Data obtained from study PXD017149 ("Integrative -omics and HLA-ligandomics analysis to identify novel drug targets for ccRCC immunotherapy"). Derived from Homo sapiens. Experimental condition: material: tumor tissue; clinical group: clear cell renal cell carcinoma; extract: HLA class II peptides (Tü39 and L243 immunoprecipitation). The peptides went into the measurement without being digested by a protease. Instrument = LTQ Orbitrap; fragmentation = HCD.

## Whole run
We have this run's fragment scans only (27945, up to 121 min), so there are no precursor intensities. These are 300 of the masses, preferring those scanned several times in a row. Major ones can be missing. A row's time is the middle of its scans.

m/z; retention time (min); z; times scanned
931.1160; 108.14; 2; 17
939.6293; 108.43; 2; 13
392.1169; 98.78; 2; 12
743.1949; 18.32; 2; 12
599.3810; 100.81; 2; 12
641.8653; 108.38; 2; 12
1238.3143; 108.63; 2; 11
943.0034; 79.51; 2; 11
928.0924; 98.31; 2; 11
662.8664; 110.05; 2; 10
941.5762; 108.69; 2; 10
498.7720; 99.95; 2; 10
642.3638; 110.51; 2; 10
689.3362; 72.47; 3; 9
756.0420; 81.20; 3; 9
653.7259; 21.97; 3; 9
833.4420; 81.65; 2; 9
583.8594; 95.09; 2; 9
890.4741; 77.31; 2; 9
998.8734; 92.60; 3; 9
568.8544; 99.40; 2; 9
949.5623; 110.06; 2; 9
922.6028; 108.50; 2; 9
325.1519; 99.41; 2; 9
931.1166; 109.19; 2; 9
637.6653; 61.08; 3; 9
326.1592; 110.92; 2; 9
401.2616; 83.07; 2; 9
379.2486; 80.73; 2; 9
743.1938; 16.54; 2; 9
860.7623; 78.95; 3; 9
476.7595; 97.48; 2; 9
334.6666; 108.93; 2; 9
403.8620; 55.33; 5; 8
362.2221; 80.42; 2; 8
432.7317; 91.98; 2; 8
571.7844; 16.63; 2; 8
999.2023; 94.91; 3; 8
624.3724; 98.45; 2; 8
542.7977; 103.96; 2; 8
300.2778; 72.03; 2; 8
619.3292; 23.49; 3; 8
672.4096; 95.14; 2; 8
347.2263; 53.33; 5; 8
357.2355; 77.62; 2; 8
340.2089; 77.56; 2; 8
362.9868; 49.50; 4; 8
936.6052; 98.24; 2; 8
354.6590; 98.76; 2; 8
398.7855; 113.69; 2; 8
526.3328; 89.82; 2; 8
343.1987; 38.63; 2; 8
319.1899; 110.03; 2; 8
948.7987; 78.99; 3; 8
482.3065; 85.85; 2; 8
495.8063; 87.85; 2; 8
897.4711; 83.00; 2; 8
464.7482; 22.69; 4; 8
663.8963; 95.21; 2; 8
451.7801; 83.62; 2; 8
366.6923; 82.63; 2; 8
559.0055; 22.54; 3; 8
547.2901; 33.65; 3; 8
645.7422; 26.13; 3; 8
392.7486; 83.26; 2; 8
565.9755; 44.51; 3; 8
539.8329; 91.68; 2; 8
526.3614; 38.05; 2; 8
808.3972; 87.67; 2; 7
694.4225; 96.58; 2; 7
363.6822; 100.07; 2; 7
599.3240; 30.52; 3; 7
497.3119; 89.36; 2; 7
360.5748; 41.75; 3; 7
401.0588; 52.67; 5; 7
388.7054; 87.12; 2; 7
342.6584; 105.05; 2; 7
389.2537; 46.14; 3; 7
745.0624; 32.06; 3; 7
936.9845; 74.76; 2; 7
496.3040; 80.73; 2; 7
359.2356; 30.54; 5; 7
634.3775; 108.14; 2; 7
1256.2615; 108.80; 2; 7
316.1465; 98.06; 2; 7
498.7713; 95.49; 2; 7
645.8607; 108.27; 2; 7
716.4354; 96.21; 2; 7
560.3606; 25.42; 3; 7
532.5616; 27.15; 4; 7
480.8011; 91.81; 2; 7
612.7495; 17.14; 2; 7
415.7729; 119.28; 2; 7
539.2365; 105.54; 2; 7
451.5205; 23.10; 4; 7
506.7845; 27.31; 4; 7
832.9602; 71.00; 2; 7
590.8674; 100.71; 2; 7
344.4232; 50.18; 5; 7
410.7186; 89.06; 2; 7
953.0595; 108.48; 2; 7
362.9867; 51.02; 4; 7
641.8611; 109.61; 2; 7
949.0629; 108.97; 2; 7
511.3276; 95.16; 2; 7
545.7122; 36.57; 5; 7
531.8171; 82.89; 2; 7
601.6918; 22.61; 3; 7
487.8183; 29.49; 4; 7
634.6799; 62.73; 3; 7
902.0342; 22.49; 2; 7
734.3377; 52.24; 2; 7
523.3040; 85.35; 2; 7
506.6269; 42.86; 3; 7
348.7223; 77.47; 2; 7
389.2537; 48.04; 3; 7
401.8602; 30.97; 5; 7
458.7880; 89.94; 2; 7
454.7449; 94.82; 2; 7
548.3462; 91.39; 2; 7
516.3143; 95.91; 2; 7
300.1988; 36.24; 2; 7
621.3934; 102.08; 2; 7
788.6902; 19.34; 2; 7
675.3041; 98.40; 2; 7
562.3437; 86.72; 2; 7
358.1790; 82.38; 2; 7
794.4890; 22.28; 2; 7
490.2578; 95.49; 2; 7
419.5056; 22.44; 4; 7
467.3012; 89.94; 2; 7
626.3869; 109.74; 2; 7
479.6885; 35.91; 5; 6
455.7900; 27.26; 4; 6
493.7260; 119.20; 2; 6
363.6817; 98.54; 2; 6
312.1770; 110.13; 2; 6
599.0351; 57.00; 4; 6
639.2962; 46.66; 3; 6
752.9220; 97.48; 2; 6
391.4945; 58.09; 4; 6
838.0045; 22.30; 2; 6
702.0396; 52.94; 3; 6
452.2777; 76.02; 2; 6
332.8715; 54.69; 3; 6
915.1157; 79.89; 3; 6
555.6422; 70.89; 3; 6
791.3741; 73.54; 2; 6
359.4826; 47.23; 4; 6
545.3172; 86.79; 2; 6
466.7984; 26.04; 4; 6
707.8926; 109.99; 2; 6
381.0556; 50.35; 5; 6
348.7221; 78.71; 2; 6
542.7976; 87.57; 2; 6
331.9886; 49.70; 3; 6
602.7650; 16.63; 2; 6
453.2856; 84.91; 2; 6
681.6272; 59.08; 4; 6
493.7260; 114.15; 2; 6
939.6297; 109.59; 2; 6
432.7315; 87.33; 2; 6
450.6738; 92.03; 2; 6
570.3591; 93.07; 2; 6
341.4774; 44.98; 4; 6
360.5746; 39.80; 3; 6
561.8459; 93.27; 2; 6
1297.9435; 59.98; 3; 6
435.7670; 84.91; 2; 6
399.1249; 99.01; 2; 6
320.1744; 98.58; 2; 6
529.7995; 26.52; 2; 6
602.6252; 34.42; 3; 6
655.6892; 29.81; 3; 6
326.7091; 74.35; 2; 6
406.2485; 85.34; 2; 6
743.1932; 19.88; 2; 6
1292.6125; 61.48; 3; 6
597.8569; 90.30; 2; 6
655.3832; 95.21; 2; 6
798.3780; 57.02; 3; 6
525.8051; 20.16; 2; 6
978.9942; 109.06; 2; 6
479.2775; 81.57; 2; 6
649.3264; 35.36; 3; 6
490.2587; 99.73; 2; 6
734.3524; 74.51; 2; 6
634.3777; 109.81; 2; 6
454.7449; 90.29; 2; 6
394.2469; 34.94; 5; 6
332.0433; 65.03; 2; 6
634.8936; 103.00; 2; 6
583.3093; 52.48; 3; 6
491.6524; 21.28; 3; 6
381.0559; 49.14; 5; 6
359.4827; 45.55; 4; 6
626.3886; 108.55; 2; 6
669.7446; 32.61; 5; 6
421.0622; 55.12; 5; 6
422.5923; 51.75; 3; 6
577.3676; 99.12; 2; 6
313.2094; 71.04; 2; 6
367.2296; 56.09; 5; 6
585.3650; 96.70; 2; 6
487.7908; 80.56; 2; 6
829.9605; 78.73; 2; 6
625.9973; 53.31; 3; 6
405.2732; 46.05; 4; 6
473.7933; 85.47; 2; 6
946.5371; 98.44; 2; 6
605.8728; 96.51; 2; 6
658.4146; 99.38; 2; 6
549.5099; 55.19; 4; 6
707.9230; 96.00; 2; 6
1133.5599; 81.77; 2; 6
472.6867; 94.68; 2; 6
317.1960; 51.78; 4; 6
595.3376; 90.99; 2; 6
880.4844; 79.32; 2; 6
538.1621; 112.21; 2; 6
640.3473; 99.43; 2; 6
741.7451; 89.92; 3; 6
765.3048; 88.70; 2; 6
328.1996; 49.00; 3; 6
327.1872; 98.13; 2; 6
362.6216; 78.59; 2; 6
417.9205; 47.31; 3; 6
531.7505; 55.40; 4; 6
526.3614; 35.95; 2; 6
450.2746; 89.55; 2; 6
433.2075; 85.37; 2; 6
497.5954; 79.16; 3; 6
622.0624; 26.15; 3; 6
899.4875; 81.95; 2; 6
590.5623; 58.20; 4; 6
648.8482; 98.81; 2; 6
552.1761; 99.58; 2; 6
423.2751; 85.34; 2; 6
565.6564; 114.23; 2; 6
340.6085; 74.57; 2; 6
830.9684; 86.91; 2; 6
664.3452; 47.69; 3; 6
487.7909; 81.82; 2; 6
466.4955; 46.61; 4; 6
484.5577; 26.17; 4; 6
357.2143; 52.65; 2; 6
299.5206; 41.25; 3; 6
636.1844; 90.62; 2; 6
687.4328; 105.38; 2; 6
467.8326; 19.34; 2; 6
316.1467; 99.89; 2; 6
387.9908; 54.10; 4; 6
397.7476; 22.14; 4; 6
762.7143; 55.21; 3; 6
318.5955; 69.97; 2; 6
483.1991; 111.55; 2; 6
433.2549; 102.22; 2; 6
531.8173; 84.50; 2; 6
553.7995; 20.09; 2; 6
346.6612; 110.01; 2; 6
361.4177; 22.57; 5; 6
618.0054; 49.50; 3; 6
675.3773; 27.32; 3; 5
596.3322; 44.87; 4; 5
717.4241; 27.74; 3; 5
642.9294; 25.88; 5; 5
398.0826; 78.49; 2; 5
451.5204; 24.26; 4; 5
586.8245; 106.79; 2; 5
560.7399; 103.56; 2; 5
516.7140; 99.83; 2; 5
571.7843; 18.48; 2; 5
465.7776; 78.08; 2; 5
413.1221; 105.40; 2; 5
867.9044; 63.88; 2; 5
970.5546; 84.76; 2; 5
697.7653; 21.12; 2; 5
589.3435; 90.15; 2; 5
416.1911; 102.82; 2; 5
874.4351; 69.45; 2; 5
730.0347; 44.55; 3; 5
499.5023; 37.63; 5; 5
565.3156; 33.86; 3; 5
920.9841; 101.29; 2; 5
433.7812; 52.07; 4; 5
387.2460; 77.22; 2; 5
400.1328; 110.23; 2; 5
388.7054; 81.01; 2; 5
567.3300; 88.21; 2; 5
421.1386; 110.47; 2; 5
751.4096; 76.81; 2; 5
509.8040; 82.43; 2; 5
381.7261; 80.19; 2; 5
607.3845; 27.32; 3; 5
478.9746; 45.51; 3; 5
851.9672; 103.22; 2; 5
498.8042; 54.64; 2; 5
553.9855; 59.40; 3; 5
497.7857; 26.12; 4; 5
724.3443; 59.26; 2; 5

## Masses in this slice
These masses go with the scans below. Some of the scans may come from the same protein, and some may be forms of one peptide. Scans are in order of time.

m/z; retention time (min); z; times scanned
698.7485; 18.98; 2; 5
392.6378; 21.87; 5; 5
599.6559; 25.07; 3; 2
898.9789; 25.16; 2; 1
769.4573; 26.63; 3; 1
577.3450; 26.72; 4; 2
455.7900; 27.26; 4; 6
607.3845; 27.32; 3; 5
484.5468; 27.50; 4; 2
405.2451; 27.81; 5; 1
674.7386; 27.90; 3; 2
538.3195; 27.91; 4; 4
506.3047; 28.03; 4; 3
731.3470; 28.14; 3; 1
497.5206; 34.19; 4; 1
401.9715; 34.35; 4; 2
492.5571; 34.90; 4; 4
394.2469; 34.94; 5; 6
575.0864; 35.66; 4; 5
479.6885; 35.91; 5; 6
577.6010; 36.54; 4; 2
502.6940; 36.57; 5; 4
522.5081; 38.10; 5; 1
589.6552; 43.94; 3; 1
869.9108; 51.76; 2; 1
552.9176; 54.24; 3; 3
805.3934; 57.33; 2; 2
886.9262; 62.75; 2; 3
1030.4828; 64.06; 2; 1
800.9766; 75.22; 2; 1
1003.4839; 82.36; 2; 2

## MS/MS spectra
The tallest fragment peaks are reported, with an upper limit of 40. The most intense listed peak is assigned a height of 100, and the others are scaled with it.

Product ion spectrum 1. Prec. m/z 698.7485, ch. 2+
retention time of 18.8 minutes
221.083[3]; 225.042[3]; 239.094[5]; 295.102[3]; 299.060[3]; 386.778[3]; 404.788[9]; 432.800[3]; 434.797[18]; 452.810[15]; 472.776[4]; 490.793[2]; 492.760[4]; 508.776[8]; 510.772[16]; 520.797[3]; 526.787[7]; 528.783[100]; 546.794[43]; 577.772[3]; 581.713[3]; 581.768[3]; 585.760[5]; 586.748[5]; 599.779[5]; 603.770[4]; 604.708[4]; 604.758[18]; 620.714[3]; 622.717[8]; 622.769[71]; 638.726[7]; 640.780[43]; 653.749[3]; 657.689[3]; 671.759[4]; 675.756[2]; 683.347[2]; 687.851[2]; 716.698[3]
Top candidate: unidentified

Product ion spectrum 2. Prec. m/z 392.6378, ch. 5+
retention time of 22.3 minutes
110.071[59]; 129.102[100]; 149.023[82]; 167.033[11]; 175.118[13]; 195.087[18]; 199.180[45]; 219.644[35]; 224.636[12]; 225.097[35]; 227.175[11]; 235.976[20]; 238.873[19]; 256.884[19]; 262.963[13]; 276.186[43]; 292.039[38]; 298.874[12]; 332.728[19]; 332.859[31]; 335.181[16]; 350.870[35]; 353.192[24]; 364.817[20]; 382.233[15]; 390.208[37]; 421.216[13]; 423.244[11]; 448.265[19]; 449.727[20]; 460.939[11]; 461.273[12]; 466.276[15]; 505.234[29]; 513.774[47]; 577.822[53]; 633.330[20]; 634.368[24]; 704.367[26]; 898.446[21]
Top candidate: HSKIIIIKKGHAKDSQR, secure, 99%
Source protein: Insulin-like growth factor-binding protein 3 (IGFBP3, P17936)
Explained peaks:
- 110.071: immonium H
- 175.118: y(1)
- 195.087: GH internal
- 199.180: II-CO internal
- 224.636: b(4)-H2O^2
- 225.097: b(2)
- 227.175: II internal
- 335.181: b(3)-H2O
- 353.192: b(3)
- 390.208: y(3)
- 421.216: y(7)^2
- 423.244: y(11)^3
- 448.265: b(4)-H2O
- 449.727: y(8)^2
- 460.939: y(12)^3
- 461.273: y(12)^3 iso1
- 466.276: b(4)
- 505.234: y(4)
- 513.774: y(9)^2
- 577.822: y(10)^2
- 633.330: y(5)
- 634.368: y(11)^2
- 704.367: y(6)
- 898.446: y(8)

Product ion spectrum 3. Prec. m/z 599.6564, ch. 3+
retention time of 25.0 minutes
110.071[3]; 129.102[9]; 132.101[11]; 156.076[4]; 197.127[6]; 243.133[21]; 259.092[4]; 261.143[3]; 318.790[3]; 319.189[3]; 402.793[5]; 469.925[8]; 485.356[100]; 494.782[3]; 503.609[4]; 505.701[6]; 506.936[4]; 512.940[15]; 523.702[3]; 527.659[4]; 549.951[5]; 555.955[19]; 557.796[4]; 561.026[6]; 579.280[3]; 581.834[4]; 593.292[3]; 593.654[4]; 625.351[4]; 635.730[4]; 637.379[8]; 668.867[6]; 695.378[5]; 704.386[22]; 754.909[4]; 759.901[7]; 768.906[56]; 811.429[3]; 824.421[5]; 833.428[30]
Top candidate: PRKPSAPKKGDSSAEEL, probable, 90%
Source protein: Large ribosomal subunit protein eL13 (RPL13, P26373)
Explained peaks:
- 132.101: y(1)
- 243.133: y(2)-H2O
- 259.092: EE internal
- 261.143: y(2)
- 319.189: b(6)^2
- 581.834: b(11)^2
- 593.654: parent-H2O^3
- 625.351: b(12)^2
- 637.379: b(6)
- 668.867: b(13)^2
- 695.378: b(14)-H2O^2
- 704.386: b(14)^2
- 759.901: b(15)-H2O^2
- 768.906: b(15)^2
- 824.421: b(16)-H2O^2
- 833.428: b(16)^2

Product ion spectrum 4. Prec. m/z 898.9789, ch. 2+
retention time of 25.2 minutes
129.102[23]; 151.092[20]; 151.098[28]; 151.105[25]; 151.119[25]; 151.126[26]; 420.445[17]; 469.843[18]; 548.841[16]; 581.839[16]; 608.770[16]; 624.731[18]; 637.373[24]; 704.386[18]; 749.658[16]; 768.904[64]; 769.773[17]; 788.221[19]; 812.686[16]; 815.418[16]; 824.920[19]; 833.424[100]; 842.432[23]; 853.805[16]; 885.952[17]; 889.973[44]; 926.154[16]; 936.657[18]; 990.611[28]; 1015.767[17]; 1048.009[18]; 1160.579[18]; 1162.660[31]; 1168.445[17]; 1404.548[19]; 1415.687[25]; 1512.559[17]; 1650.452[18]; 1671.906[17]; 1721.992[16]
The same neutral mass as scan 3, at another charge and at about the same time. Shared peaks include that scan's b(6), b(11)^2, b(14)^2, b(15)^2 and b(16)^2.
Top candidate: PRKPSAPKKGDSSAEEL, probable, 90%
Source protein: Large ribosomal subunit protein eL13 (RPL13, P26373)
Explained peaks:
- 581.839: b(11)^2
- 637.373: b(6)
- 704.386: b(14)^2
- 768.904: b(15)^2
- 824.920: b(16)-NH3^2
- 833.424: b(16)^2
- 889.973: parent-H2O^2
- 990.611: b(9)
- 1160.579: y(11)
- 1162.660: b(11)
- 1415.687: y(14)

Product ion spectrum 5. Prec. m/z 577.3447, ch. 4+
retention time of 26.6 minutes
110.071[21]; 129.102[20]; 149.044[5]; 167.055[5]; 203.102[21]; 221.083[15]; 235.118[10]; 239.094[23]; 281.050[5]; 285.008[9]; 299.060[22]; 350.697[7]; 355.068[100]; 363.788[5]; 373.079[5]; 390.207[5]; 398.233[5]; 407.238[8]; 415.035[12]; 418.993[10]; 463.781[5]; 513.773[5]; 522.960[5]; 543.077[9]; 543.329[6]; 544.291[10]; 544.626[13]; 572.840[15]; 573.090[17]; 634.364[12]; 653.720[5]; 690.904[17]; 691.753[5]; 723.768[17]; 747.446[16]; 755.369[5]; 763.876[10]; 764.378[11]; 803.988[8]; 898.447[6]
Compared with scan 2, the neutral mass is about 347.20 Da heavier. The peaks in common include that scan's y(3), y(8), y(9)^2 and y(11)^2.
Top candidate: HPLHSKIIIIKKGHAKDSQR, secure, 99%
Source protein: Insulin-like growth factor-binding protein 3 (IGFBP3, P17936)
Explained peaks:
- 110.071: immonium H
- 235.118: b(2)
- 350.697: b(6)^2
- 390.207: y(3)
- 398.233: b(7)-H2O^2
- 407.238: b(7)^2
- 463.781: b(8)^2
- 513.773: y(9)^2
- 543.077: y(19)^4
- 543.329: y(19)^4 iso1
- 572.840: parent-H2O^4
- 573.090: parent-NH3^4
- 634.364: y(11)^2
- 653.720: y(17)^3
- 690.904: y(12)^2
- 723.768: y(19)^3
- 747.446: y(13)^2
- 803.988: y(14)^2
- 898.447: y(8)

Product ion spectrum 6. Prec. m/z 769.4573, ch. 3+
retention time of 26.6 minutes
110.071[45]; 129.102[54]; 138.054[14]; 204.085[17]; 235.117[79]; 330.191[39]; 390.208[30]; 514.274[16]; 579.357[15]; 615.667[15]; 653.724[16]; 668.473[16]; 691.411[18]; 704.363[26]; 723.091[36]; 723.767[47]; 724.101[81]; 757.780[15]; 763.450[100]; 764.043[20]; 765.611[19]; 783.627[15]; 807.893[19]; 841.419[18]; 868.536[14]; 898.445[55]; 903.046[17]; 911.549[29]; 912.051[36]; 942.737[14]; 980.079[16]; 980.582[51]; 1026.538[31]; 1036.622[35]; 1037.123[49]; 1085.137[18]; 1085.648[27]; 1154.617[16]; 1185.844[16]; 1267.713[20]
Same neutral mass as scan 5, at another charge and at about the same time. The peaks in common include that scan's b(2), y(3), y(8), y(17)^3 and y(19)^3.
Top candidate: HPLHSKIIIIKKGHAKDSQR, secure, 99%
Source protein: Insulin-like growth factor-binding protein 3 (IGFBP3, P17936)
Explained peaks:
- 110.071: immonium H
- 235.117: b(2)
- 330.191: b(3)-H2O
- 390.208: y(3)
- 653.724: y(17)^3
- 691.411: y(18)^3
- 704.363: y(6)
- 723.767: y(19)^3
- 724.101: y(19)^3 iso1
- 763.450: parent-H2O^3
- 841.419: y(7)
- 898.445: y(8)
- 903.046: y(16)-NH3^2
- 911.549: y(16)^2
- 912.051: y(16)^2 iso1
- 980.079: y(17)^2
- 1026.538: y(9)
- 1036.622: y(18)^2
- 1037.123: y(18)^2 iso1
- 1085.137: y(19)^2
- 1085.648: y(19)^2 iso1
- 1267.713: y(11)

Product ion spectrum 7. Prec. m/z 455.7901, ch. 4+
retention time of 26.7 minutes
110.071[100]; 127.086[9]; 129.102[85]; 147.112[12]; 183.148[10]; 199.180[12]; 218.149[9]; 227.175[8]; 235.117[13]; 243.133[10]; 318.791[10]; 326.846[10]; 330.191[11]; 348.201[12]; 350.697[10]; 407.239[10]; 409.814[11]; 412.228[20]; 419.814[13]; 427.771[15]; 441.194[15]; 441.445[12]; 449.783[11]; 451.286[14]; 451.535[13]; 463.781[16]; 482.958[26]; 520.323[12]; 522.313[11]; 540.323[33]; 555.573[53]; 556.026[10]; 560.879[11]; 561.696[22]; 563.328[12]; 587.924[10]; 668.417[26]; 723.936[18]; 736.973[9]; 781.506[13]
Relative to scan 5, this peptide measures about 486.22 Da lighter. Recurring here: scan 5's b(2), b(6)^2, b(7)^2 and b(8)^2. Moved by the same mass, divided by the ion's charge: scan 5's y(8) to 412.228 (y(4) here), y(14)^2 to 560.879 (y(10)^2 here), y(19)^3 to 561.696 (y(15)^3 here).
Top candidate: HPLHSKIIIIKKGHAK, secure, 99%
Source protein: Insulin-like growth factor-binding protein 3 (IGFBP3, P17936)
Explained peaks:
- 110.071: immonium H
- 129.102: y(1)-H2O
- 147.112: y(1)
- 199.180: II-CO internal
- 218.149: y(2)
- 227.175: II internal
- 235.117: b(2)
- 243.133: b(4)^2
- 330.191: b(3)-H2O
- 348.201: b(3)
- 350.697: b(6)^2
- 407.239: b(7)^2
- 412.228: y(4)
- 451.286: parent-H2O^4
- 451.535: parent-NH3^4
- 463.781: b(8)^2
- 520.323: b(9)^2
- 540.323: y(5)
- 560.879: y(10)^2
- 561.696: y(15)^3
- 563.328: PLHSK internal
- 668.417: y(6)
- 736.973: y(13)^2
- 781.506: y(7)

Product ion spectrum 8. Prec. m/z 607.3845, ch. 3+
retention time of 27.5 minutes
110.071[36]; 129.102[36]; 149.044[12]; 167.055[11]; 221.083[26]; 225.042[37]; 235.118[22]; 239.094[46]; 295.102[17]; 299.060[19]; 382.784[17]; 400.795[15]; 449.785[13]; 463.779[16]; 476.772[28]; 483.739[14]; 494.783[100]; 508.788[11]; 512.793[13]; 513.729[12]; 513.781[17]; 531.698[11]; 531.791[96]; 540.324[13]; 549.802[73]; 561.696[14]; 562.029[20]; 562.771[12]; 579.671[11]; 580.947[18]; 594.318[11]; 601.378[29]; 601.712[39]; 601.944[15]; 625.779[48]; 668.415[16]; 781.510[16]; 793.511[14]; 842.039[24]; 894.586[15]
The same neutral mass as scan 7, at another charge. The peaks in common include scan 7's b(2), b(8)^2, y(5), y(6), y(7) and y(15)^3.
Top candidate: HPLHSKIIIIKKGHAK, probable, 90%
Source protein: Insulin-like growth factor-binding protein 3 (IGFBP3, P17936)
Explained peaks:
- 110.071: immonium H
- 129.102: y(1)-H2O
- 235.118: b(2)
- 463.779: b(8)^2
- 540.324: y(5)
- 561.696: y(15)^3
- 562.029: y(15)^3 iso1
- 601.378: parent-H2O^3
- 601.712: parent-NH3^3
- 668.415: y(6)
- 781.510: y(7)
- 793.511: y(14)^2
- 842.039: y(15)^2
- 894.586: y(8)

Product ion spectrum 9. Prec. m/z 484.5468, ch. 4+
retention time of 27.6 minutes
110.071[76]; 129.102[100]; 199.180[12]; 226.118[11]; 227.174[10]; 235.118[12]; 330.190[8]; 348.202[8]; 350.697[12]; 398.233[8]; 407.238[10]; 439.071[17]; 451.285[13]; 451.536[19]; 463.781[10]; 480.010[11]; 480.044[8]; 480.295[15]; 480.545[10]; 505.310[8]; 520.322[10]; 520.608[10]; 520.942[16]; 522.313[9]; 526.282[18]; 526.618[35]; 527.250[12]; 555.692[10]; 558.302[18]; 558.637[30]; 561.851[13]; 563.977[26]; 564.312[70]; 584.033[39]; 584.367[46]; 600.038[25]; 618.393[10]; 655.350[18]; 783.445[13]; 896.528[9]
Compared with scan 8, this peptide measures about 115.03 Da heavier. Shared peaks include scan 8's b(2) and b(8)^2. Shifted by that mass, divided by the ion's charge: that scan's y(5) to 655.350 (y(6) here), y(6) to 783.445 (y(7) here), y(7) to 896.528 (y(8) here), y(15)^3 to 600.038 (y(16)^3 here).
Top candidate: HPLHSKIIIIKKGHAKD, secure, 99%
Source protein: Insulin-like growth factor-binding protein 3 (IGFBP3, P17936)
Explained peaks:
- 110.071: immonium H
- 235.118: b(2)
- 330.190: b(3)-H2O
- 348.202: b(3)
- 350.697: b(6)^2
- 398.233: b(7)-H2O^2
- 407.238: b(7)^2
- 463.781: b(8)^2
- 480.044: parent-H2O^4
- 480.295: parent-H2O^4 iso1
- 480.545: parent-H2O^4 iso2
- 505.310: y(9)^2
- 520.322: b(9)^2
- 527.250: y(5)
- 561.851: y(10)^2
- 600.038: y(16)^3
- 618.393: y(11)^2
- 655.350: y(6)
- 783.445: y(7)
- 896.528: y(8)

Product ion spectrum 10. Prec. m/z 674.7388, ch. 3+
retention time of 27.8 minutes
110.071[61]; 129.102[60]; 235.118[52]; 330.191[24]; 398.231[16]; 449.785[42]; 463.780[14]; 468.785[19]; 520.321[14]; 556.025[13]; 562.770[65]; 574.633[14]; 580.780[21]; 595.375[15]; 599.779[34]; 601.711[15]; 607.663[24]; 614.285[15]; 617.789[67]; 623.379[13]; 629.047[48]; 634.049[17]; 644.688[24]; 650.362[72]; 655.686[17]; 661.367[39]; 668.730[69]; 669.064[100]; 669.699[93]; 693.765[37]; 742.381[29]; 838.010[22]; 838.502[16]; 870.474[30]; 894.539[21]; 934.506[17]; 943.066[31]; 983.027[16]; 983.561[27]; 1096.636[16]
Relative to scan 9, this peptide measures about 87.04 Da heavier. Shared peaks include that scan's b(2), b(8)^2 and b(9)^2. Moved by the same mass, divided by the ion's charge: that scan's y(5) to 614.285 (y(6) here), y(6) to 742.381 (y(7) here), y(7) to 870.474 (y(8) here), y(8) to 983.561 (y(9) here), y(16)^3 to 629.047 (y(17)^3 here).
Top candidate: HPLHSKIIIIKKGHAKDS, probable, 90%
Source protein: Insulin-like growth factor-binding protein 3 (IGFBP3, P17936)
Explained peaks:
- 110.071: immonium H
- 235.118: b(2)
- 330.191: b(3)-H2O
- 398.231: b(7)-H2O^2
- 463.780: b(8)^2
- 520.321: b(9)^2
- 614.285: y(6)
- 629.047: y(17)^3
- 668.730: parent-H2O^3
- 669.064: parent-NH3^3
- 742.381: y(7)
- 870.474: y(8)
- 894.539: y(16)^2
- 943.066: y(17)^2
- 983.561: y(9)
- 1096.636: y(10)

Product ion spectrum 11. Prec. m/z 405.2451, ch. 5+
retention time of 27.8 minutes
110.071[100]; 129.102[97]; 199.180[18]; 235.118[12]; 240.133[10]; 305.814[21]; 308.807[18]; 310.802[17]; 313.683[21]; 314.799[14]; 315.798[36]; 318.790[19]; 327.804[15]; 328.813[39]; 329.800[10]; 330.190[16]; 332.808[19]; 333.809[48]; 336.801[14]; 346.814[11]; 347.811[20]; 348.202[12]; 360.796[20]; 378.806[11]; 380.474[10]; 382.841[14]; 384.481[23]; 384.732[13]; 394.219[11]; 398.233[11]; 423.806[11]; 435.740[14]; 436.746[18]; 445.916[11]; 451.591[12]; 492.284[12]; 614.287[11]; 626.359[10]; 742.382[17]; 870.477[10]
Same neutral mass as scan 10, at another charge and at about the same time. The peaks in common include that scan's b(2), y(6), y(7) and y(8).
Top candidate: HPLHSKIIIIKKGHAKDS, probable, 90%
Source protein: Insulin-like growth factor-binding protein 3 (IGFBP3, P17936)
Explained peaks:
- 110.071: immonium H
- 235.118: b(2)
- 330.190: b(3)-H2O
- 348.202: b(3)
- 394.219: KGHA internal
- 398.233: b(7)-H2O^2
- 435.740: y(8)^2
- 492.284: y(9)^2
- 614.287: y(6)
- 742.382: y(7)
- 870.477: y(8)

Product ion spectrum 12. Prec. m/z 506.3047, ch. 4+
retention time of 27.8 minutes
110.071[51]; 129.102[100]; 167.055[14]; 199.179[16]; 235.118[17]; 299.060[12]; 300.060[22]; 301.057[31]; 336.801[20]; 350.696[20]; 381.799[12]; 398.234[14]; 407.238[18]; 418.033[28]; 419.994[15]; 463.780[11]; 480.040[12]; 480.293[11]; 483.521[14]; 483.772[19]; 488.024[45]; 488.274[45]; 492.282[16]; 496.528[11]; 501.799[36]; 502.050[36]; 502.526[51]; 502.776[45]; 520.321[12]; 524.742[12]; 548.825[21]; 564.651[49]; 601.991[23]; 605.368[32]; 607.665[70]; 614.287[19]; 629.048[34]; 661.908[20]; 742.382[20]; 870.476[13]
Same neutral mass as scan 11, in a different charge state and at about the same time. The peaks in common include that scan's b(2), y(6), y(7), y(8) and y(9)^2.
Top candidate: HPLHSKIIIIKKGHAKDS, secure, 99%
Source protein: Insulin-like growth factor-binding protein 3 (IGFBP3, P17936)
Explained peaks:
- 110.071: immonium H
- 235.118: b(2)
- 350.696: b(6)^2
- 398.234: b(7)-H2O^2
- 407.238: b(7)^2
- 463.780: b(8)^2
- 483.772: y(9)-NH3^2
- 492.282: y(9)^2
- 501.799: parent-H2O^4
- 502.050: parent-NH3^4
- 520.321: b(9)^2
- 548.825: y(10)^2
- 605.368: y(11)^2
- 614.287: y(6)
- 629.048: y(17)^3
- 661.908: y(12)^2
- 742.382: y(7)
- 870.476: y(8)

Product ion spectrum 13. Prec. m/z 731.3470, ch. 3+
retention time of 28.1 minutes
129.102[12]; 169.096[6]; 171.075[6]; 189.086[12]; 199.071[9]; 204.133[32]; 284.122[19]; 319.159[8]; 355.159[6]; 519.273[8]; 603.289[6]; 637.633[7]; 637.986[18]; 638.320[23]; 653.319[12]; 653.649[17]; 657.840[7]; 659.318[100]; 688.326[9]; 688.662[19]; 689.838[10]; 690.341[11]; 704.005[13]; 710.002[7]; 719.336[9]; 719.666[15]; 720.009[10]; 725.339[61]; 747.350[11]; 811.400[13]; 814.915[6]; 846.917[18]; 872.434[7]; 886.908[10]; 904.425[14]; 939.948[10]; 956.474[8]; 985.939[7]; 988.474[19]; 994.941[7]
Top candidate: ESPADAKDAARDM[+15.9949]NGKSLDGK, secure, 99%
Source protein: RNA-binding motif protein, X chromosome (RBMX, P38159) (or a close relative)
Explained peaks:
- 129.102: y(1)-H2O
- 189.086: a(2)
- 199.071: b(2)-H2O
- 204.133: y(2)
- 284.122: PAD internal
- 319.159: y(3)
- 355.159: PADA internal
- 519.273: y(5)
- 657.840: y(13)-CH4SO^2
- 659.318: y(19)^3
- 688.326: y(20)^3
- 688.662: y(20)^3 iso1
- 689.838: y(13)^2
- 690.341: y(13)^2 iso1
- 725.339: parent-H2O^3
- 747.350: y(14)^2
- 811.400: y(15)^2
- 814.915: y(16)-CH4SO^2
- 846.917: y(16)^2
- 872.434: y(17)-CH4SO^2
- 904.425: y(17)^2
- 939.948: y(18)^2
- 956.474: y(19)-CH4SO^2
- 985.939: b(19)-H2O^2
- 988.474: y(19)^2
- 994.941: b(19)^2

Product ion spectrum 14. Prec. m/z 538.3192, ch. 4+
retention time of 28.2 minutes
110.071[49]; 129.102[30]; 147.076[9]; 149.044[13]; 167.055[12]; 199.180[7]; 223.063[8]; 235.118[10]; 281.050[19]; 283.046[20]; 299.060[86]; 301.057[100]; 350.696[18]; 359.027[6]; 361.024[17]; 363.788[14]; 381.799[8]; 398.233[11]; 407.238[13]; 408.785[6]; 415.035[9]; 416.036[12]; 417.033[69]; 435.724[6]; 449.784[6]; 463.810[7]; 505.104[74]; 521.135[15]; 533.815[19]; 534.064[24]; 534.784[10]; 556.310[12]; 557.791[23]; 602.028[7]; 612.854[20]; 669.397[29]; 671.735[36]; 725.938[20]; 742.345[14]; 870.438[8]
Relative to scan 10, the neutral mass is about 128.05 Da heavier. Recurring here: that scan's b(2). Moved by the same mass, divided by the ion's charge: that scan's y(6) to 742.345 (y(7) here), y(7) to 870.438 (y(8) here), y(17)^3 to 671.735 (y(18)^3 here).
Top candidate: HPLHSKIIIIKKGHAKDSQ, secure, 99%
Source protein: Insulin-like growth factor-binding protein 3 (IGFBP3, P17936)
Explained peaks:
- 110.071: immonium H
- 147.076: y(1)
- 235.118: b(2)
- 350.696: b(6)^2
- 398.233: b(7)-H2O^2
- 407.238: b(7)^2
- 435.724: y(8)^2
- 533.815: parent-H2O^4
- 534.064: parent-NH3^4
- 556.310: y(10)^2
- 612.854: y(11)^2
- 669.397: y(12)^2
- 671.735: y(18)^3
- 725.938: y(13)^2
- 742.345: y(7)
- 870.438: y(8)

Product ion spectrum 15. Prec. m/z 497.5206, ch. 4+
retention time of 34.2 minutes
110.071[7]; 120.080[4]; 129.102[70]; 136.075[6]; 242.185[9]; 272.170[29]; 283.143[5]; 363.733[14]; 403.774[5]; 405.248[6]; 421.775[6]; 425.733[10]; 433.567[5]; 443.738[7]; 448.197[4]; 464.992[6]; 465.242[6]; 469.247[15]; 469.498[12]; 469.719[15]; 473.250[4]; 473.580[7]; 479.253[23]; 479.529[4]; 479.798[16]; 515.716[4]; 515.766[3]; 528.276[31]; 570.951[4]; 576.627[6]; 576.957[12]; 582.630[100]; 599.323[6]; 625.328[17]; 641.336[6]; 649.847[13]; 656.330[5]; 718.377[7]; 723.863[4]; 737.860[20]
Top candidate: LKYFHTSVSRPGRGEPR, probable, 90%
Source protein: HLA class I histocompatibility antigen, alpha chain E (HLA-E, P13747)
Explained peaks:
- 110.071: immonium H
- 120.080: immonium F
- 136.075: immonium Y
- 242.185: b(2)
- 272.170: y(2)
- 405.248: b(3)
- 433.567: y(12)^3
- 448.197: YFH internal
- 469.247: y(16)^4
- 469.498: y(16)^4 iso1
- 479.253: y(13)^3
- 528.276: y(14)^3
- 582.630: y(15)^3
- 599.323: y(11)^2
- 625.328: y(16)^3
- 641.336: y(12)-NH3^2
- 649.847: y(12)^2
- 718.377: y(13)^2

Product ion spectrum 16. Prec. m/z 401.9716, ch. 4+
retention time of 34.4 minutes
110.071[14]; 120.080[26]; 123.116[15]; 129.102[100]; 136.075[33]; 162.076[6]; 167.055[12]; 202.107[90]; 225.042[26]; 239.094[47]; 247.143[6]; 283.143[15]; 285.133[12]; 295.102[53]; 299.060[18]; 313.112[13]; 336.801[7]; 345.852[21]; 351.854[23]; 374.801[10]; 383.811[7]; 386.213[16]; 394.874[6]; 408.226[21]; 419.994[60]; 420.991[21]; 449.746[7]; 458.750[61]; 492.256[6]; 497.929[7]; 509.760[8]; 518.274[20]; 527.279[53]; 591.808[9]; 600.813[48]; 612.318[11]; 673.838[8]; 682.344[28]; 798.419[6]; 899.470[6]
Relative to scan 15, this peptide measures about 382.20 Da lighter. Shifted by that mass, divided by the ion's charge: that scan's y(11)^2 to 408.226 (y(8)^2 here), y(12)^2 to 458.750 (y(9)^2 here), y(13)^2 to 527.279 (y(10)^2 here), y(13)^3 to 351.854 (y(10)^3 here), y(16)^3 to 497.929 (y(13)^3 here).
Top candidate: LKYFHTSVSRPGRG, secure, 99%
Source protein: HLA class I histocompatibility antigen, alpha chain E (HLA-E, P13747)
Explained peaks:
- 110.071: immonium H
- 120.080: immonium F
- 136.075: immonium Y
- 285.133: FH internal
- 351.854: y(10)^3
- 386.213: y(4)
- 408.226: y(8)^2
- 449.746: y(9)-H2O^2
- 458.750: y(9)^2
- 497.929: y(13)^3
- 518.274: y(10)-H2O^2
- 527.279: y(10)^2
- 591.808: y(11)-H2O^2
- 600.813: y(11)^2
- 612.318: y(6)-NH3
- 673.838: y(12)-NH3^2
- 682.344: y(12)^2
- 798.419: y(8)-NH3
- 899.470: y(9)-NH3

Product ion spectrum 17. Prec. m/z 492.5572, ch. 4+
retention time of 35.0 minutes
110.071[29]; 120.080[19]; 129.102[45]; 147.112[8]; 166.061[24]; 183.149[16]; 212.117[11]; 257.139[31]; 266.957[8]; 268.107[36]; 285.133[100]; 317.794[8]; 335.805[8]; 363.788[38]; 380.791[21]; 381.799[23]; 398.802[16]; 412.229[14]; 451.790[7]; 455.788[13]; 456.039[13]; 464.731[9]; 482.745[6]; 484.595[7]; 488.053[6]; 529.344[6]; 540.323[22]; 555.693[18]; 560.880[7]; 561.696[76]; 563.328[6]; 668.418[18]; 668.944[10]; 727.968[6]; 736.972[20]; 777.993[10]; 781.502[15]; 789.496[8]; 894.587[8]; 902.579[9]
Against scan 8, this peptide measures about 147.07 Da heavier. The peaks in common include that scan's y(5), y(6), y(7), y(8) and y(15)^3.
Top candidate: FHPLHSKIIIIKKGHAK, secure, 99%
Source protein: Insulin-like growth factor-binding protein 3 (IGFBP3, P17936)
Explained peaks:
- 110.071: immonium H
- 120.080: immonium F
- 129.102: y(1)-H2O
- 147.112: y(1)
- 257.139: a(2)
- 285.133: b(2)
- 412.229: y(4)
- 455.788: y(16)^4
- 456.039: y(16)^4 iso1
- 488.053: parent-H2O^4
- 529.344: y(14)^3
- 540.323: y(5)
- 560.880: y(10)^2
- 561.696: y(15)^3
- 563.328: PLHSK internal
- 668.418: y(6)
- 727.968: y(13)-H2O^2
- 736.972: y(13)^2
- 781.502: y(7)
- 894.587: y(8)

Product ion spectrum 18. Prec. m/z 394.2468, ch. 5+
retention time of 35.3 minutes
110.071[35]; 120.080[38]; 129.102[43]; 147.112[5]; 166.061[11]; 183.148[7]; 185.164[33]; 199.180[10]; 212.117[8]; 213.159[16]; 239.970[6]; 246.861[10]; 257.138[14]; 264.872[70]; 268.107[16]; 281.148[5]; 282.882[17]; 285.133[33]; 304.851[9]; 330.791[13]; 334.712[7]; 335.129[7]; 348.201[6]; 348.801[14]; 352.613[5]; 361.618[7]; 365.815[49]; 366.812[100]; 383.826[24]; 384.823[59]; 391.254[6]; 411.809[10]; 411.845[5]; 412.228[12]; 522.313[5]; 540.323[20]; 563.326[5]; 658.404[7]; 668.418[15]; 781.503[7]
The same neutral mass as scan 17, at another charge and at about the same time. Shared peaks include scan 17's b(2), y(1), y(4), y(5), y(6) and y(7).
Top candidate: FHPLHSKIIIIKKGHAK, probable, 90%
Source protein: Insulin-like growth factor-binding protein 3 (IGFBP3, P17936)
Explained peaks:
- 110.071: immonium H
- 120.080: immonium F
- 129.102: y(1)-H2O
- 147.112: y(1)
- 257.138: a(2)
- 285.133: b(2)
- 334.712: y(6)^2
- 348.201: HPL internal
- 391.254: y(7)^2
- 412.228: y(4)
- 540.323: y(5)
- 563.326: PLHSK internal
- 668.418: y(6)
- 781.503: y(7)

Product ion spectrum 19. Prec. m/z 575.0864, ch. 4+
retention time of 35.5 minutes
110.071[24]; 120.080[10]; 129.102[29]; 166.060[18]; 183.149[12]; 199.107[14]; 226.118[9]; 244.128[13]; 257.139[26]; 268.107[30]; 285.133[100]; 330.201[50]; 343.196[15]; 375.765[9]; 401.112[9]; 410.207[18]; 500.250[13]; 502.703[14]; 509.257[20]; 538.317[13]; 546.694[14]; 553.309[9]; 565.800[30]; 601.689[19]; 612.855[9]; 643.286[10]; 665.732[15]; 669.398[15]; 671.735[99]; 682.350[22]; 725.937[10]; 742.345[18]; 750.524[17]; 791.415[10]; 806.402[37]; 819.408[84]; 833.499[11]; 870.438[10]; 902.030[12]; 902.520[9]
Against scan 14, this peptide measures about 147.07 Da heavier. Shared peaks include scan 14's y(7), y(8), y(11)^2, y(12)^2, y(13)^2 and y(18)^3.
Top candidate: FHPLHSKIIIIKKGHAKDSQ, probable, 90%
Source protein: Insulin-like growth factor-binding protein 3 (IGFBP3, P17936)
Explained peaks:
- 110.071: immonium H
- 120.080: immonium F
- 244.128: KD internal
- 257.139: a(2)
- 285.133: b(2)
- 538.317: y(19)^4
- 601.689: y(16)^3
- 612.855: y(11)^2
- 669.398: y(12)^2
- 671.735: y(18)^3
- 725.937: y(13)^2
- 742.345: y(7)
- 833.499: y(15)^2
- 870.438: y(8)
- 902.030: y(16)^2

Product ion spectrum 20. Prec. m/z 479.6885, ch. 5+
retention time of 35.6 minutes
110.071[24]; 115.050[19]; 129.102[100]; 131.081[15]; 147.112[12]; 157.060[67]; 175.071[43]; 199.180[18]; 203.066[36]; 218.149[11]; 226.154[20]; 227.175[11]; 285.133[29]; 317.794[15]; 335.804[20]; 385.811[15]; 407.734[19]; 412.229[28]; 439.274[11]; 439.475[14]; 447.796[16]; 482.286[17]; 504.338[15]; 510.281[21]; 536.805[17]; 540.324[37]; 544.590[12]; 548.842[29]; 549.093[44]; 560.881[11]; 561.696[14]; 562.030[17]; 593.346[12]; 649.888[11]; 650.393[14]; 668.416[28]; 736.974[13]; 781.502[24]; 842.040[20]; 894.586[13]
Compared with scan 17, the neutral mass is about 427.21 Da heavier. Shared peaks include that scan's y(4), y(5), y(6), y(7), y(8), y(10)^2, y(13)^2 and y(15)^3.
Top candidate: SDPKFHPLHSKIIIIKKGHAK, secure, 99%
Source protein: Insulin-like growth factor-binding protein 3 (IGFBP3, P17936)
Explained peaks:
- 110.071: immonium H
- 129.102: y(1)-H2O
- 147.112: y(1)
- 175.071: a(2)
- 203.066: b(2)
- 218.149: y(2)
- 412.229: y(4)
- 439.274: y(19)^5
- 439.475: y(19)^5 iso1
- 447.796: y(8)^2
- 504.338: y(9)^2
- 510.281: PKFH internal
- 540.324: y(5)
- 560.881: y(10)^2
- 561.696: y(15)^3
- 562.030: y(15)^3 iso1
- 668.416: y(6)
- 736.974: y(13)^2
- 781.502: y(7)
- 842.040: y(15)^2
- 894.586: y(8)

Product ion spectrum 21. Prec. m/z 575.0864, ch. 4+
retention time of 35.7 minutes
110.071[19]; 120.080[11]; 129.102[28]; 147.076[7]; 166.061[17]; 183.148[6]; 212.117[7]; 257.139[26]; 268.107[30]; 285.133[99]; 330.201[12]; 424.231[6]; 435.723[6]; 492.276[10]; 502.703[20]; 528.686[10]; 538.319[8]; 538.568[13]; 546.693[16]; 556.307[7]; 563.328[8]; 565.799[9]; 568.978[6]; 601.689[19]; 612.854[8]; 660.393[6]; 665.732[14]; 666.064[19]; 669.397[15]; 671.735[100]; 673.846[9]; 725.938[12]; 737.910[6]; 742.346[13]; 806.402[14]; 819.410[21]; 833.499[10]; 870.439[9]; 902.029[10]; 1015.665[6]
The same precursor as scan 19 and at about the same time. Recurring here: that scan's y(11)^2, y(12)^2, y(13)^2, y(15)^2, y(16)^2, y(16)^3, y(18)^3 and y(19)^4.
Top candidate: FHPLHSKIIIIKKGHAKDSQ, secure, 99%
Source protein: Insulin-like growth factor-binding protein 3 (IGFBP3, P17936)
Explained peaks:
- 110.071: immonium H
- 120.080: immonium F
- 147.076: y(1)
- 257.139: a(2)
- 285.133: b(2)
- 424.231: b(7)^2
- 435.723: y(8)^2
- 538.319: y(19)^4
- 538.568: y(19)^4 iso1
- 556.307: y(10)^2
- 563.328: PLHSK internal
- 601.689: y(16)^3
- 612.854: y(11)^2
- 660.393: y(12)-H2O^2
- 669.397: y(12)^2
- 671.735: y(18)^3
- 725.938: y(13)^2
- 742.346: y(7)
- 833.499: y(15)^2
- 870.439: y(8)
- 902.029: y(16)^2

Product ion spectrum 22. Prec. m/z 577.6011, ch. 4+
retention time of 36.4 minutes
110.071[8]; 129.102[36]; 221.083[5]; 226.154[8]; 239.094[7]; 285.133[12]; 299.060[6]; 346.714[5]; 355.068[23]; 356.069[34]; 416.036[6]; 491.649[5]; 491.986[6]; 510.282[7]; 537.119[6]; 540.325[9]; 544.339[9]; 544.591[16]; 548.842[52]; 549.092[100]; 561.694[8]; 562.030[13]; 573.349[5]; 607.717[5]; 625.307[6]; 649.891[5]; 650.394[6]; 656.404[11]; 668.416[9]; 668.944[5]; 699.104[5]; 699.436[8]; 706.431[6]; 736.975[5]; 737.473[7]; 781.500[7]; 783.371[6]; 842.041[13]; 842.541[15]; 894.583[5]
Compared with scan 20, this peptide measures about 87.03 Da lighter. Recurring here: that scan's y(5), y(6), y(7), y(8), y(13)^2, y(15)^2 and y(15)^3.
Top candidate: DPKFHPLHSKIIIIKKGHAK, probable, 90%
Source protein: Insulin-like growth factor-binding protein 3 (IGFBP3, P17936)
Explained peaks:
- 110.071: immonium H
- 129.102: y(1)-H2O
- 491.649: y(13)^3
- 491.986: y(13)^3 iso1
- 540.325: y(5)
- 548.842: y(19)^4
- 549.092: y(19)^4 iso1
- 561.694: y(15)^3
- 562.030: y(15)^3 iso1
- 573.349: parent-NH3^4
- 625.307: b(5)
- 656.404: y(17)^3
- 668.416: y(6)
- 699.104: y(18)^3
- 699.436: y(18)^3 iso1
- 736.975: y(13)^2
- 737.473: y(13)^2 iso1
- 781.500: y(7)
- 842.041: y(15)^2
- 842.541: y(15)^2 iso1
- 894.583: y(8)

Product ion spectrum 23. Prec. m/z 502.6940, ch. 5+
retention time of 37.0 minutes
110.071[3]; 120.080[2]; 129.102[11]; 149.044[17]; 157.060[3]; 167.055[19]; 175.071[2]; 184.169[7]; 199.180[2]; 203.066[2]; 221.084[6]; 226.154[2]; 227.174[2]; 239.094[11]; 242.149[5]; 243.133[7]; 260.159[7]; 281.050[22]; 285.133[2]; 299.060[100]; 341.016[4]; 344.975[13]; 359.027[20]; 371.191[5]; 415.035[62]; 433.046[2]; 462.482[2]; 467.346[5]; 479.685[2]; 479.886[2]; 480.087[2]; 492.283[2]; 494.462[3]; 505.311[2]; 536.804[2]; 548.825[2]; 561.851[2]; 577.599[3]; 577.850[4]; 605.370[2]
Against scan 20, this peptide measures about 115.03 Da heavier. The peaks in common include scan 20's b(2). Moved by the same mass, divided by the ion's charge: that scan's y(8)^2 to 505.311 (y(9)^2 here), y(9)^2 to 561.851 (y(10)^2 here).
Top candidate: SDPKFHPLHSKIIIIKKGHAKD, uncertain, 60%
Source protein: Insulin-like growth factor-binding protein 3 (IGFBP3, P17936), if the peptide is right
Explained peaks:
- 110.071: immonium H
- 120.080: immonium F
- 175.071: a(2)
- 203.066: b(2)
- 505.311: y(9)^2
- 561.851: y(10)^2

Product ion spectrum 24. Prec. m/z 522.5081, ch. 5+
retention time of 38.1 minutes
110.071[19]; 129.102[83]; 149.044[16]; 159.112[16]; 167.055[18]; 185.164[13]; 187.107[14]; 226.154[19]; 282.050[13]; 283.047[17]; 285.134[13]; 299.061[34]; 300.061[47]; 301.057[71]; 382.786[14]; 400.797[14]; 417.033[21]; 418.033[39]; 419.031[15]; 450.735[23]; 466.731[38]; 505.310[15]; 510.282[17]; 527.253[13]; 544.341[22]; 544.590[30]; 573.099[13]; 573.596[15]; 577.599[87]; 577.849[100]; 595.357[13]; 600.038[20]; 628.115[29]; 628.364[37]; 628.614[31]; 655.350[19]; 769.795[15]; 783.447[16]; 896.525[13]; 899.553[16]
Compared with scan 9, this peptide measures about 673.35 Da heavier. Recurring here: scan 9's y(5), y(6), y(7), y(8), y(9)^2 and y(16)^3.
Top candidate: VSDPKFHPLHSKIIIIKKGHAKD, probable, 90%
Source protein: Insulin-like growth factor-binding protein 3 (IGFBP3, P17936)
Explained peaks:
- 110.071: immonium H
- 159.112: a(2)
- 187.107: b(2)
- 505.310: y(9)^2
- 527.253: y(5)
- 600.038: y(16)^3
- 655.350: y(6)
- 769.795: y(20)^3
- 783.447: y(7)
- 896.525: y(8)
- 899.553: y(16)^2

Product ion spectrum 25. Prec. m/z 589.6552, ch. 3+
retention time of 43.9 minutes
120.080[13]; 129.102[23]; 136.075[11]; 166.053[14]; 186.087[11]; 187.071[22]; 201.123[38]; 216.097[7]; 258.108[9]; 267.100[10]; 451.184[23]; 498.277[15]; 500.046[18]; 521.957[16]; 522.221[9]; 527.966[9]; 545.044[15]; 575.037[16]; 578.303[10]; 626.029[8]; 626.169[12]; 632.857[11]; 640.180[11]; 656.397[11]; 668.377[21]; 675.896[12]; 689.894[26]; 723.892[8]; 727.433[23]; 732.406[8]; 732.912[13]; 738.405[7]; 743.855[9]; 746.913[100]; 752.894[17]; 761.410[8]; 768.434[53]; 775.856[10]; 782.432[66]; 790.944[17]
Top candidate: DLGERIKERPALNAQG, uncertain, 60%
Source protein: Microfibril-associated glycoprotein 3 (MFAP3, P55082), if the peptide is right
Explained peaks:
- 186.087: y(2)-H2O
- 187.071: y(2)-NH3
- 201.123: a(2)
- 258.108: y(3)-NH3
- 668.377: y(12)-NH3^2
- 689.894: b(12)^2
- 732.406: y(13)-H2O^2
- 732.912: y(13)-NH3^2
- 738.405: b(13)-NH3^2
- 746.913: b(13)^2
- 761.410: y(14)-NH3^2
- 782.432: b(14)^2

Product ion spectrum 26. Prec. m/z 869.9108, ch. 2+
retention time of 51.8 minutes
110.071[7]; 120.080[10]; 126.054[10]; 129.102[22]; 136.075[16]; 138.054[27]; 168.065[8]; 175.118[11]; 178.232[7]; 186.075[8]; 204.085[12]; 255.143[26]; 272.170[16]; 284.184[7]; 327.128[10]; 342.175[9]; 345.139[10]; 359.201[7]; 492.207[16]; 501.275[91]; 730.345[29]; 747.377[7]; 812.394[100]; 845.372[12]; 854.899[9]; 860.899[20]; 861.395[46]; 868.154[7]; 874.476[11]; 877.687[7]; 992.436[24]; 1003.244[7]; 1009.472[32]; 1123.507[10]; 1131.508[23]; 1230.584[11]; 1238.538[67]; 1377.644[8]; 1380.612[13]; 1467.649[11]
Top candidate: DTQFVRFDNDAASPR, secure, 99%
Source protein: HLA class I histocompatibility antigen, alpha chain E (HLA-E, P13747)
Explained peaks:
- 120.080: immonium F
- 175.118: y(1)
- 255.143: y(2)-NH3
- 272.170: y(2)
- 327.128: b(3)-H2O
- 342.175: y(3)-NH3
- 345.139: b(3)
- 359.201: y(3)
- 492.207: b(4)
- 501.275: y(5)
- 730.345: y(7)
- 747.377: b(6)
- 812.394: y(14)^2
- 845.372: y(8)
- 860.899: parent-H2O^2
- 861.395: parent-NH3^2
- 992.436: y(9)
- 1009.472: b(8)
- 1123.507: b(9)
- 1131.508: y(10)-NH3
- 1230.584: y(11)-NH3
- 1238.538: b(10)
- 1377.644: y(12)-NH3
- 1380.612: b(12)
- 1467.649: b(13)

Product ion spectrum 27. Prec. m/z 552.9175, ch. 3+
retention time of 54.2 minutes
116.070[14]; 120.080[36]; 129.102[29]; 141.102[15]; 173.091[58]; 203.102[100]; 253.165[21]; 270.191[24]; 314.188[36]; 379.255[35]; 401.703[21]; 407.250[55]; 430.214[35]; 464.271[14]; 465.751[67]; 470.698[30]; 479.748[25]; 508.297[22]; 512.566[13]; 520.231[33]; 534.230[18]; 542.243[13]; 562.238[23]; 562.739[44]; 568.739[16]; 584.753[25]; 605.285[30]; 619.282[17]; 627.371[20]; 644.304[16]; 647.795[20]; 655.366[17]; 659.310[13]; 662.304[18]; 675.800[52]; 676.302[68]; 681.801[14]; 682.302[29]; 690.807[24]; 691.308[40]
Top candidate: unidentified

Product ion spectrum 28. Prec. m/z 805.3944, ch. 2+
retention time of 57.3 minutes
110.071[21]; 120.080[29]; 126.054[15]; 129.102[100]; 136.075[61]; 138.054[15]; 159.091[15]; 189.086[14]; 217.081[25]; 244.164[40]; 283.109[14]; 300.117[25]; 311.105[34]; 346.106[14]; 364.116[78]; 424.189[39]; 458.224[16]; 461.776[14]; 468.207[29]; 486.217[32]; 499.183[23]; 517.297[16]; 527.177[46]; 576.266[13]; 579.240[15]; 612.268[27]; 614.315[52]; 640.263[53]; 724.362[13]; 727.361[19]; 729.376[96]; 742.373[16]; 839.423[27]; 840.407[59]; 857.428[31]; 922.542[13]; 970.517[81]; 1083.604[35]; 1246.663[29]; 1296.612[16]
Top candidate: SEM[+15.9949]YLIQPDSSVKP, secure, 99%
Source protein: Fibrinogen beta chain (FGB, P02675)
Explained peaks:
- 136.075: immonium Y
- 189.086: a(2)
- 217.081: b(2)
- 244.164: y(2)
- 283.109: M[+15.9949]Y-CO internal
- 300.117: b(3)-CH4SO
- 311.105: M[+15.9949]Y internal
- 346.106: b(3)-H2O
- 364.116: b(3)
- 424.189: M[+15.9949]YL internal
- 486.217: PDSSV internal
- 499.183: a(4)
- 517.297: y(5)
- 527.177: b(4)
- 576.266: b(5)-CH4SO
- 612.268: a(5)
- 614.315: y(6)-H2O
- 640.263: b(5)
- 729.376: y(7)
- 839.423: y(8)-H2O
- 840.407: y(8)-NH3
- 857.428: y(8)
- 970.517: y(9)
- 1083.604: y(10)
- 1246.663: y(11)

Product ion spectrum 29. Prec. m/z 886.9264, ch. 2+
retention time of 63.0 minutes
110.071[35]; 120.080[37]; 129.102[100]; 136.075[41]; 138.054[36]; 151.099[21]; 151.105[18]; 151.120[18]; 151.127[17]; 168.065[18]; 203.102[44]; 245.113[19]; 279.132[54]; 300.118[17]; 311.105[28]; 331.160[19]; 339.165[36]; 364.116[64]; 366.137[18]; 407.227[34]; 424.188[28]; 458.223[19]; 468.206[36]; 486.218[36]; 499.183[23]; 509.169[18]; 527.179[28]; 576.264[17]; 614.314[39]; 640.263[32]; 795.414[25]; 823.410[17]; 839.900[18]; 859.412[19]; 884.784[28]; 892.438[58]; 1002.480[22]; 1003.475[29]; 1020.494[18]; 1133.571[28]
Compared with scan 28, the neutral mass is about 163.06 Da heavier. The peaks in common include that scan's b(3), b(4) and b(5). Moved by the same mass: that scan's y(2) to 407.227 (y(3) here), y(7) to 892.438 (y(8) here), y(8) to 1020.494 (y(9) here), y(9) to 1133.571 (y(10) here).
Top candidate: SEM[+15.9949]YLIQPDSSVKPY, secure, 99%
Source protein: Fibrinogen beta chain (FGB, P02675)
Explained peaks:
- 136.075: immonium Y
- 279.132: y(2)
- 300.118: b(3)-CH4SO
- 364.116: b(3)
- 407.227: y(3)
- 424.188: M[+15.9949]YL internal
- 486.218: PDSSV internal
- 499.183: a(4)
- 509.169: b(4)-H2O
- 527.179: b(4)
- 576.264: b(5)-CH4SO
- 614.314: PDSSVK internal
- 640.263: b(5)
- 892.438: y(8)
- 1002.480: y(9)-H2O
- 1003.475: y(9)-NH3
- 1020.494: y(9)
- 1133.571: y(10)

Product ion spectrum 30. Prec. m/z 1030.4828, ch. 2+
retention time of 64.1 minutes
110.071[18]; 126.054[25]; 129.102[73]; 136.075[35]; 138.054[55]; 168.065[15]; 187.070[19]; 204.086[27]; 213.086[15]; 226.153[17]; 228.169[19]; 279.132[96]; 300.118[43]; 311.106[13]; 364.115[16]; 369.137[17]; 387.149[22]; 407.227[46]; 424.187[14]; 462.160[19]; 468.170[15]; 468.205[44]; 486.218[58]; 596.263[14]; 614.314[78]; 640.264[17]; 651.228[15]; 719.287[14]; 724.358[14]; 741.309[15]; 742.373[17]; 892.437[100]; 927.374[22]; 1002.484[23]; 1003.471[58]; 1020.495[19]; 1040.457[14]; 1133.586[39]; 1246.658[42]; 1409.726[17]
Against scan 29, this peptide measures about 287.11 Da heavier. The peaks in common include that scan's y(2), y(3), y(8), y(9) and y(10). Moved by the same mass: scan 29's b(3) to 651.228 (b(6) here), b(5) to 927.374 (b(8) here).
Top candidate: GETSEM[+15.9949]YLIQPDSSVKPY, probable, 90%
Source protein: Fibrinogen beta chain (FGB, P02675)
Explained peaks:
- 136.075: immonium Y
- 187.070: b(2)
- 213.086: PD internal
- 226.153: KP internal
- 228.169: VK internal
- 279.132: y(2)
- 300.118: PDS internal
- 311.106: M[+15.9949]Y internal
- 364.115: SEM[+15.9949] internal
- 387.149: PDSS internal
- 407.227: y(3)
- 424.187: M[+15.9949]YL internal
- 486.218: PDSSV internal
- 614.314: PDSSVK internal
- 651.228: b(6)
- 892.437: y(8)
- 927.374: b(8)
- 1002.484: y(9)-H2O
- 1003.471: y(9)-NH3
- 1020.495: y(9)
- 1040.457: b(9)
- 1133.586: y(10)
- 1246.658: y(11)
- 1409.726: y(12)

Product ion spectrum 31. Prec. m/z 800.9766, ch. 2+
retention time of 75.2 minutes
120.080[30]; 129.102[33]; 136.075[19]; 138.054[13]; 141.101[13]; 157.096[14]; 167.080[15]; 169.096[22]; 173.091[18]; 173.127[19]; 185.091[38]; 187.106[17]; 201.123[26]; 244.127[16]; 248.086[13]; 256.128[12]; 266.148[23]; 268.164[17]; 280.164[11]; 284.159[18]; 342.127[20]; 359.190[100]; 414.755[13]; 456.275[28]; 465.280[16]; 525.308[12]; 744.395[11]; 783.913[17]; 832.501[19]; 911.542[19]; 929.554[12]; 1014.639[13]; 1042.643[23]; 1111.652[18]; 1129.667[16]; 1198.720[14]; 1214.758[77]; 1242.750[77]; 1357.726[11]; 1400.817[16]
Top candidate: VTPARPPIPVTIPSVG, probable, 90%
Source protein: Poly(U)-binding-splicing factor PUF60 (PUF60, Q9UHX1)
Explained peaks:
- 141.101: PA-CO internal
- 157.096: y(2)-H2O
- 167.080: PS-H2O internal
- 169.096: PA internal
- 173.127: a(2)
- 185.091: PS internal
- 187.106: SV internal
- 201.123: b(2)
- 244.127: y(3)-H2O
- 266.148: PSV-H2O internal
- 280.164: b(3)-H2O
- 284.159: PSV internal
- 359.190: y(4)
- 456.275: b(9)-H2O^2
- 465.280: b(9)^2
- 525.308: b(5)
- 832.501: b(8)
- 911.542: b(9)-H2O
- 929.554: b(9)
- 1111.652: b(11)-H2O
- 1129.667: b(11)
- 1214.758: a(12)
- 1242.750: b(12)
- 1400.817: y(14)

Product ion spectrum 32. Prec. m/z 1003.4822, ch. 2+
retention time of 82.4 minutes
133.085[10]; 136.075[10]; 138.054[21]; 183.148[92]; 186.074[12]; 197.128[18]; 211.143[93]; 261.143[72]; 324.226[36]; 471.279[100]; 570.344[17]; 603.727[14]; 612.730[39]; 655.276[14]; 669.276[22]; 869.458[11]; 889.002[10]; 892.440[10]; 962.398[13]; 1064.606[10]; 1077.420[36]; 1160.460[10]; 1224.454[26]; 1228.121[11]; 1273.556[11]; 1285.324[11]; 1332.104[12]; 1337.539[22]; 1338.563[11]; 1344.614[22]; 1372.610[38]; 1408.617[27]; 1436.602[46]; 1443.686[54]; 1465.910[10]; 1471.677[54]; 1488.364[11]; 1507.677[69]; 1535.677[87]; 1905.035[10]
Top candidate: SGGYYRYDDM[+15.9949]LVVPIIE, probable, 90%
Source protein: Methylthioribulose-1-phosphate dehydratase (APIP, Q96GX9)
Explained peaks:
- 136.075: immonium Y
- 183.148: PI-CO internal
- 197.128: VP internal
- 211.143: PI internal
- 261.143: y(2)
- 324.226: PII internal
- 471.279: y(4)
- 570.344: y(5)
- 603.727: b(10)-H2O^2
- 612.730: b(10)^2
- 669.276: b(11)^2
- 962.398: b(8)
- 1077.420: b(9)
- 1160.460: b(10)-CH4SO
- 1224.454: b(10)
- 1337.539: b(11)
- 1372.610: b(12)-CH4SO
- 1408.617: a(12)
- 1436.602: b(12)
- 1471.677: b(13)-CH4SO
- 1507.677: a(13)
- 1535.677: b(13)

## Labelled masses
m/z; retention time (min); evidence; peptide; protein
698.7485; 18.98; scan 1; unknown; -
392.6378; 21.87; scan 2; HSKIIIIKKGHAKDSQR; IGFBP3
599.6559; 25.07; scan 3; PRKPSAPKKGDSSAEEL; RPL13
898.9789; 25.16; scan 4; PRKPSAPKKGDSSAEEL; RPL13
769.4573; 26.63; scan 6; HPLHSKIIIIKKGHAKDSQR; IGFBP3
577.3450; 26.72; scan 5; HPLHSKIIIIKKGHAKDSQR; IGFBP3
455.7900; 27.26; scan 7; HPLHSKIIIIKKGHAK; IGFBP3
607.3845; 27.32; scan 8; HPLHSKIIIIKKGHAK; IGFBP3
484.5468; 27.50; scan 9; HPLHSKIIIIKKGHAKD; IGFBP3
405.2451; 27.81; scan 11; HPLHSKIIIIKKGHAKDS; IGFBP3
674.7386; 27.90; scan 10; HPLHSKIIIIKKGHAKDS; IGFBP3
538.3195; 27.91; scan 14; HPLHSKIIIIKKGHAKDSQ; IGFBP3
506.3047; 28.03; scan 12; HPLHSKIIIIKKGHAKDS; IGFBP3
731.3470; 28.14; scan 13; ESPADAKDAARDM[+15.9949]NGKSLDGK; RBMX (or a close relative)
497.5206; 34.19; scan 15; LKYFHTSVSRPGRGEPR; HLA-E
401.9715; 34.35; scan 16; LKYFHTSVSRPGRG; HLA-E
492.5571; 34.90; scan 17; FHPLHSKIIIIKKGHAK; IGFBP3
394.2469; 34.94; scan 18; FHPLHSKIIIIKKGHAK; IGFBP3
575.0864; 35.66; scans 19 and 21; FHPLHSKIIIIKKGHAKDSQ; IGFBP3
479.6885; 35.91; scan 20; SDPKFHPLHSKIIIIKKGHAK; IGFBP3
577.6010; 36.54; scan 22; DPKFHPLHSKIIIIKKGHAK; IGFBP3
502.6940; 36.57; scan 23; SDPKFHPLHSKIIIIKKGHAKD (uncertain); IGFBP3, if the peptide is right
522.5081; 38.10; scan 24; VSDPKFHPLHSKIIIIKKGHAKD; IGFBP3
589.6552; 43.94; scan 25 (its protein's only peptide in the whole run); DLGERIKERPALNAQG (uncertain); MFAP3, if the peptide is right (rests on one peptide)
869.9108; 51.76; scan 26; DTQFVRFDNDAASPR; HLA-E
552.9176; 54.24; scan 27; unknown; -
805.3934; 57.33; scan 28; SEM[+15.9949]YLIQPDSSVKP; FGB
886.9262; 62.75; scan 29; SEM[+15.9949]YLIQPDSSVKPY; FGB
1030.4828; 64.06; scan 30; GETSEM[+15.9949]YLIQPDSSVKPY; FGB
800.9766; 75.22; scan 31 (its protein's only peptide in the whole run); VTPARPPIPVTIPSVG; PUF60 (rests on one peptide)
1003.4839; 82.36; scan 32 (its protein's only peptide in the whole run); SGGYYRYDDM[+15.9949]LVVPIIE; APIP (rests on one peptide)

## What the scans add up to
- Scans 2, 5, 6, 7, 8, 9, 10, 11, 12, 14, 17, 18, 19, 20, 21, 22 and 24: 11 peptides of Insulin-like growth factor-binding protein 3 (IGFBP3, P17936). These scans cover residues 160-185 of its 291 residues. Scan 23 may belong here too.
- Scans 15, 16 and 26: 3 peptides of HLA class I histocompatibility antigen, alpha chain E (HLA-E, P13747). These scans cover residues 26-42 and 51-65 of its 358 residues.
- Scans 28, 29 and 30: 3 peptides of Fibrinogen beta chain (FGB, P02675). These scans cover residues 249-266 of its 491 residues.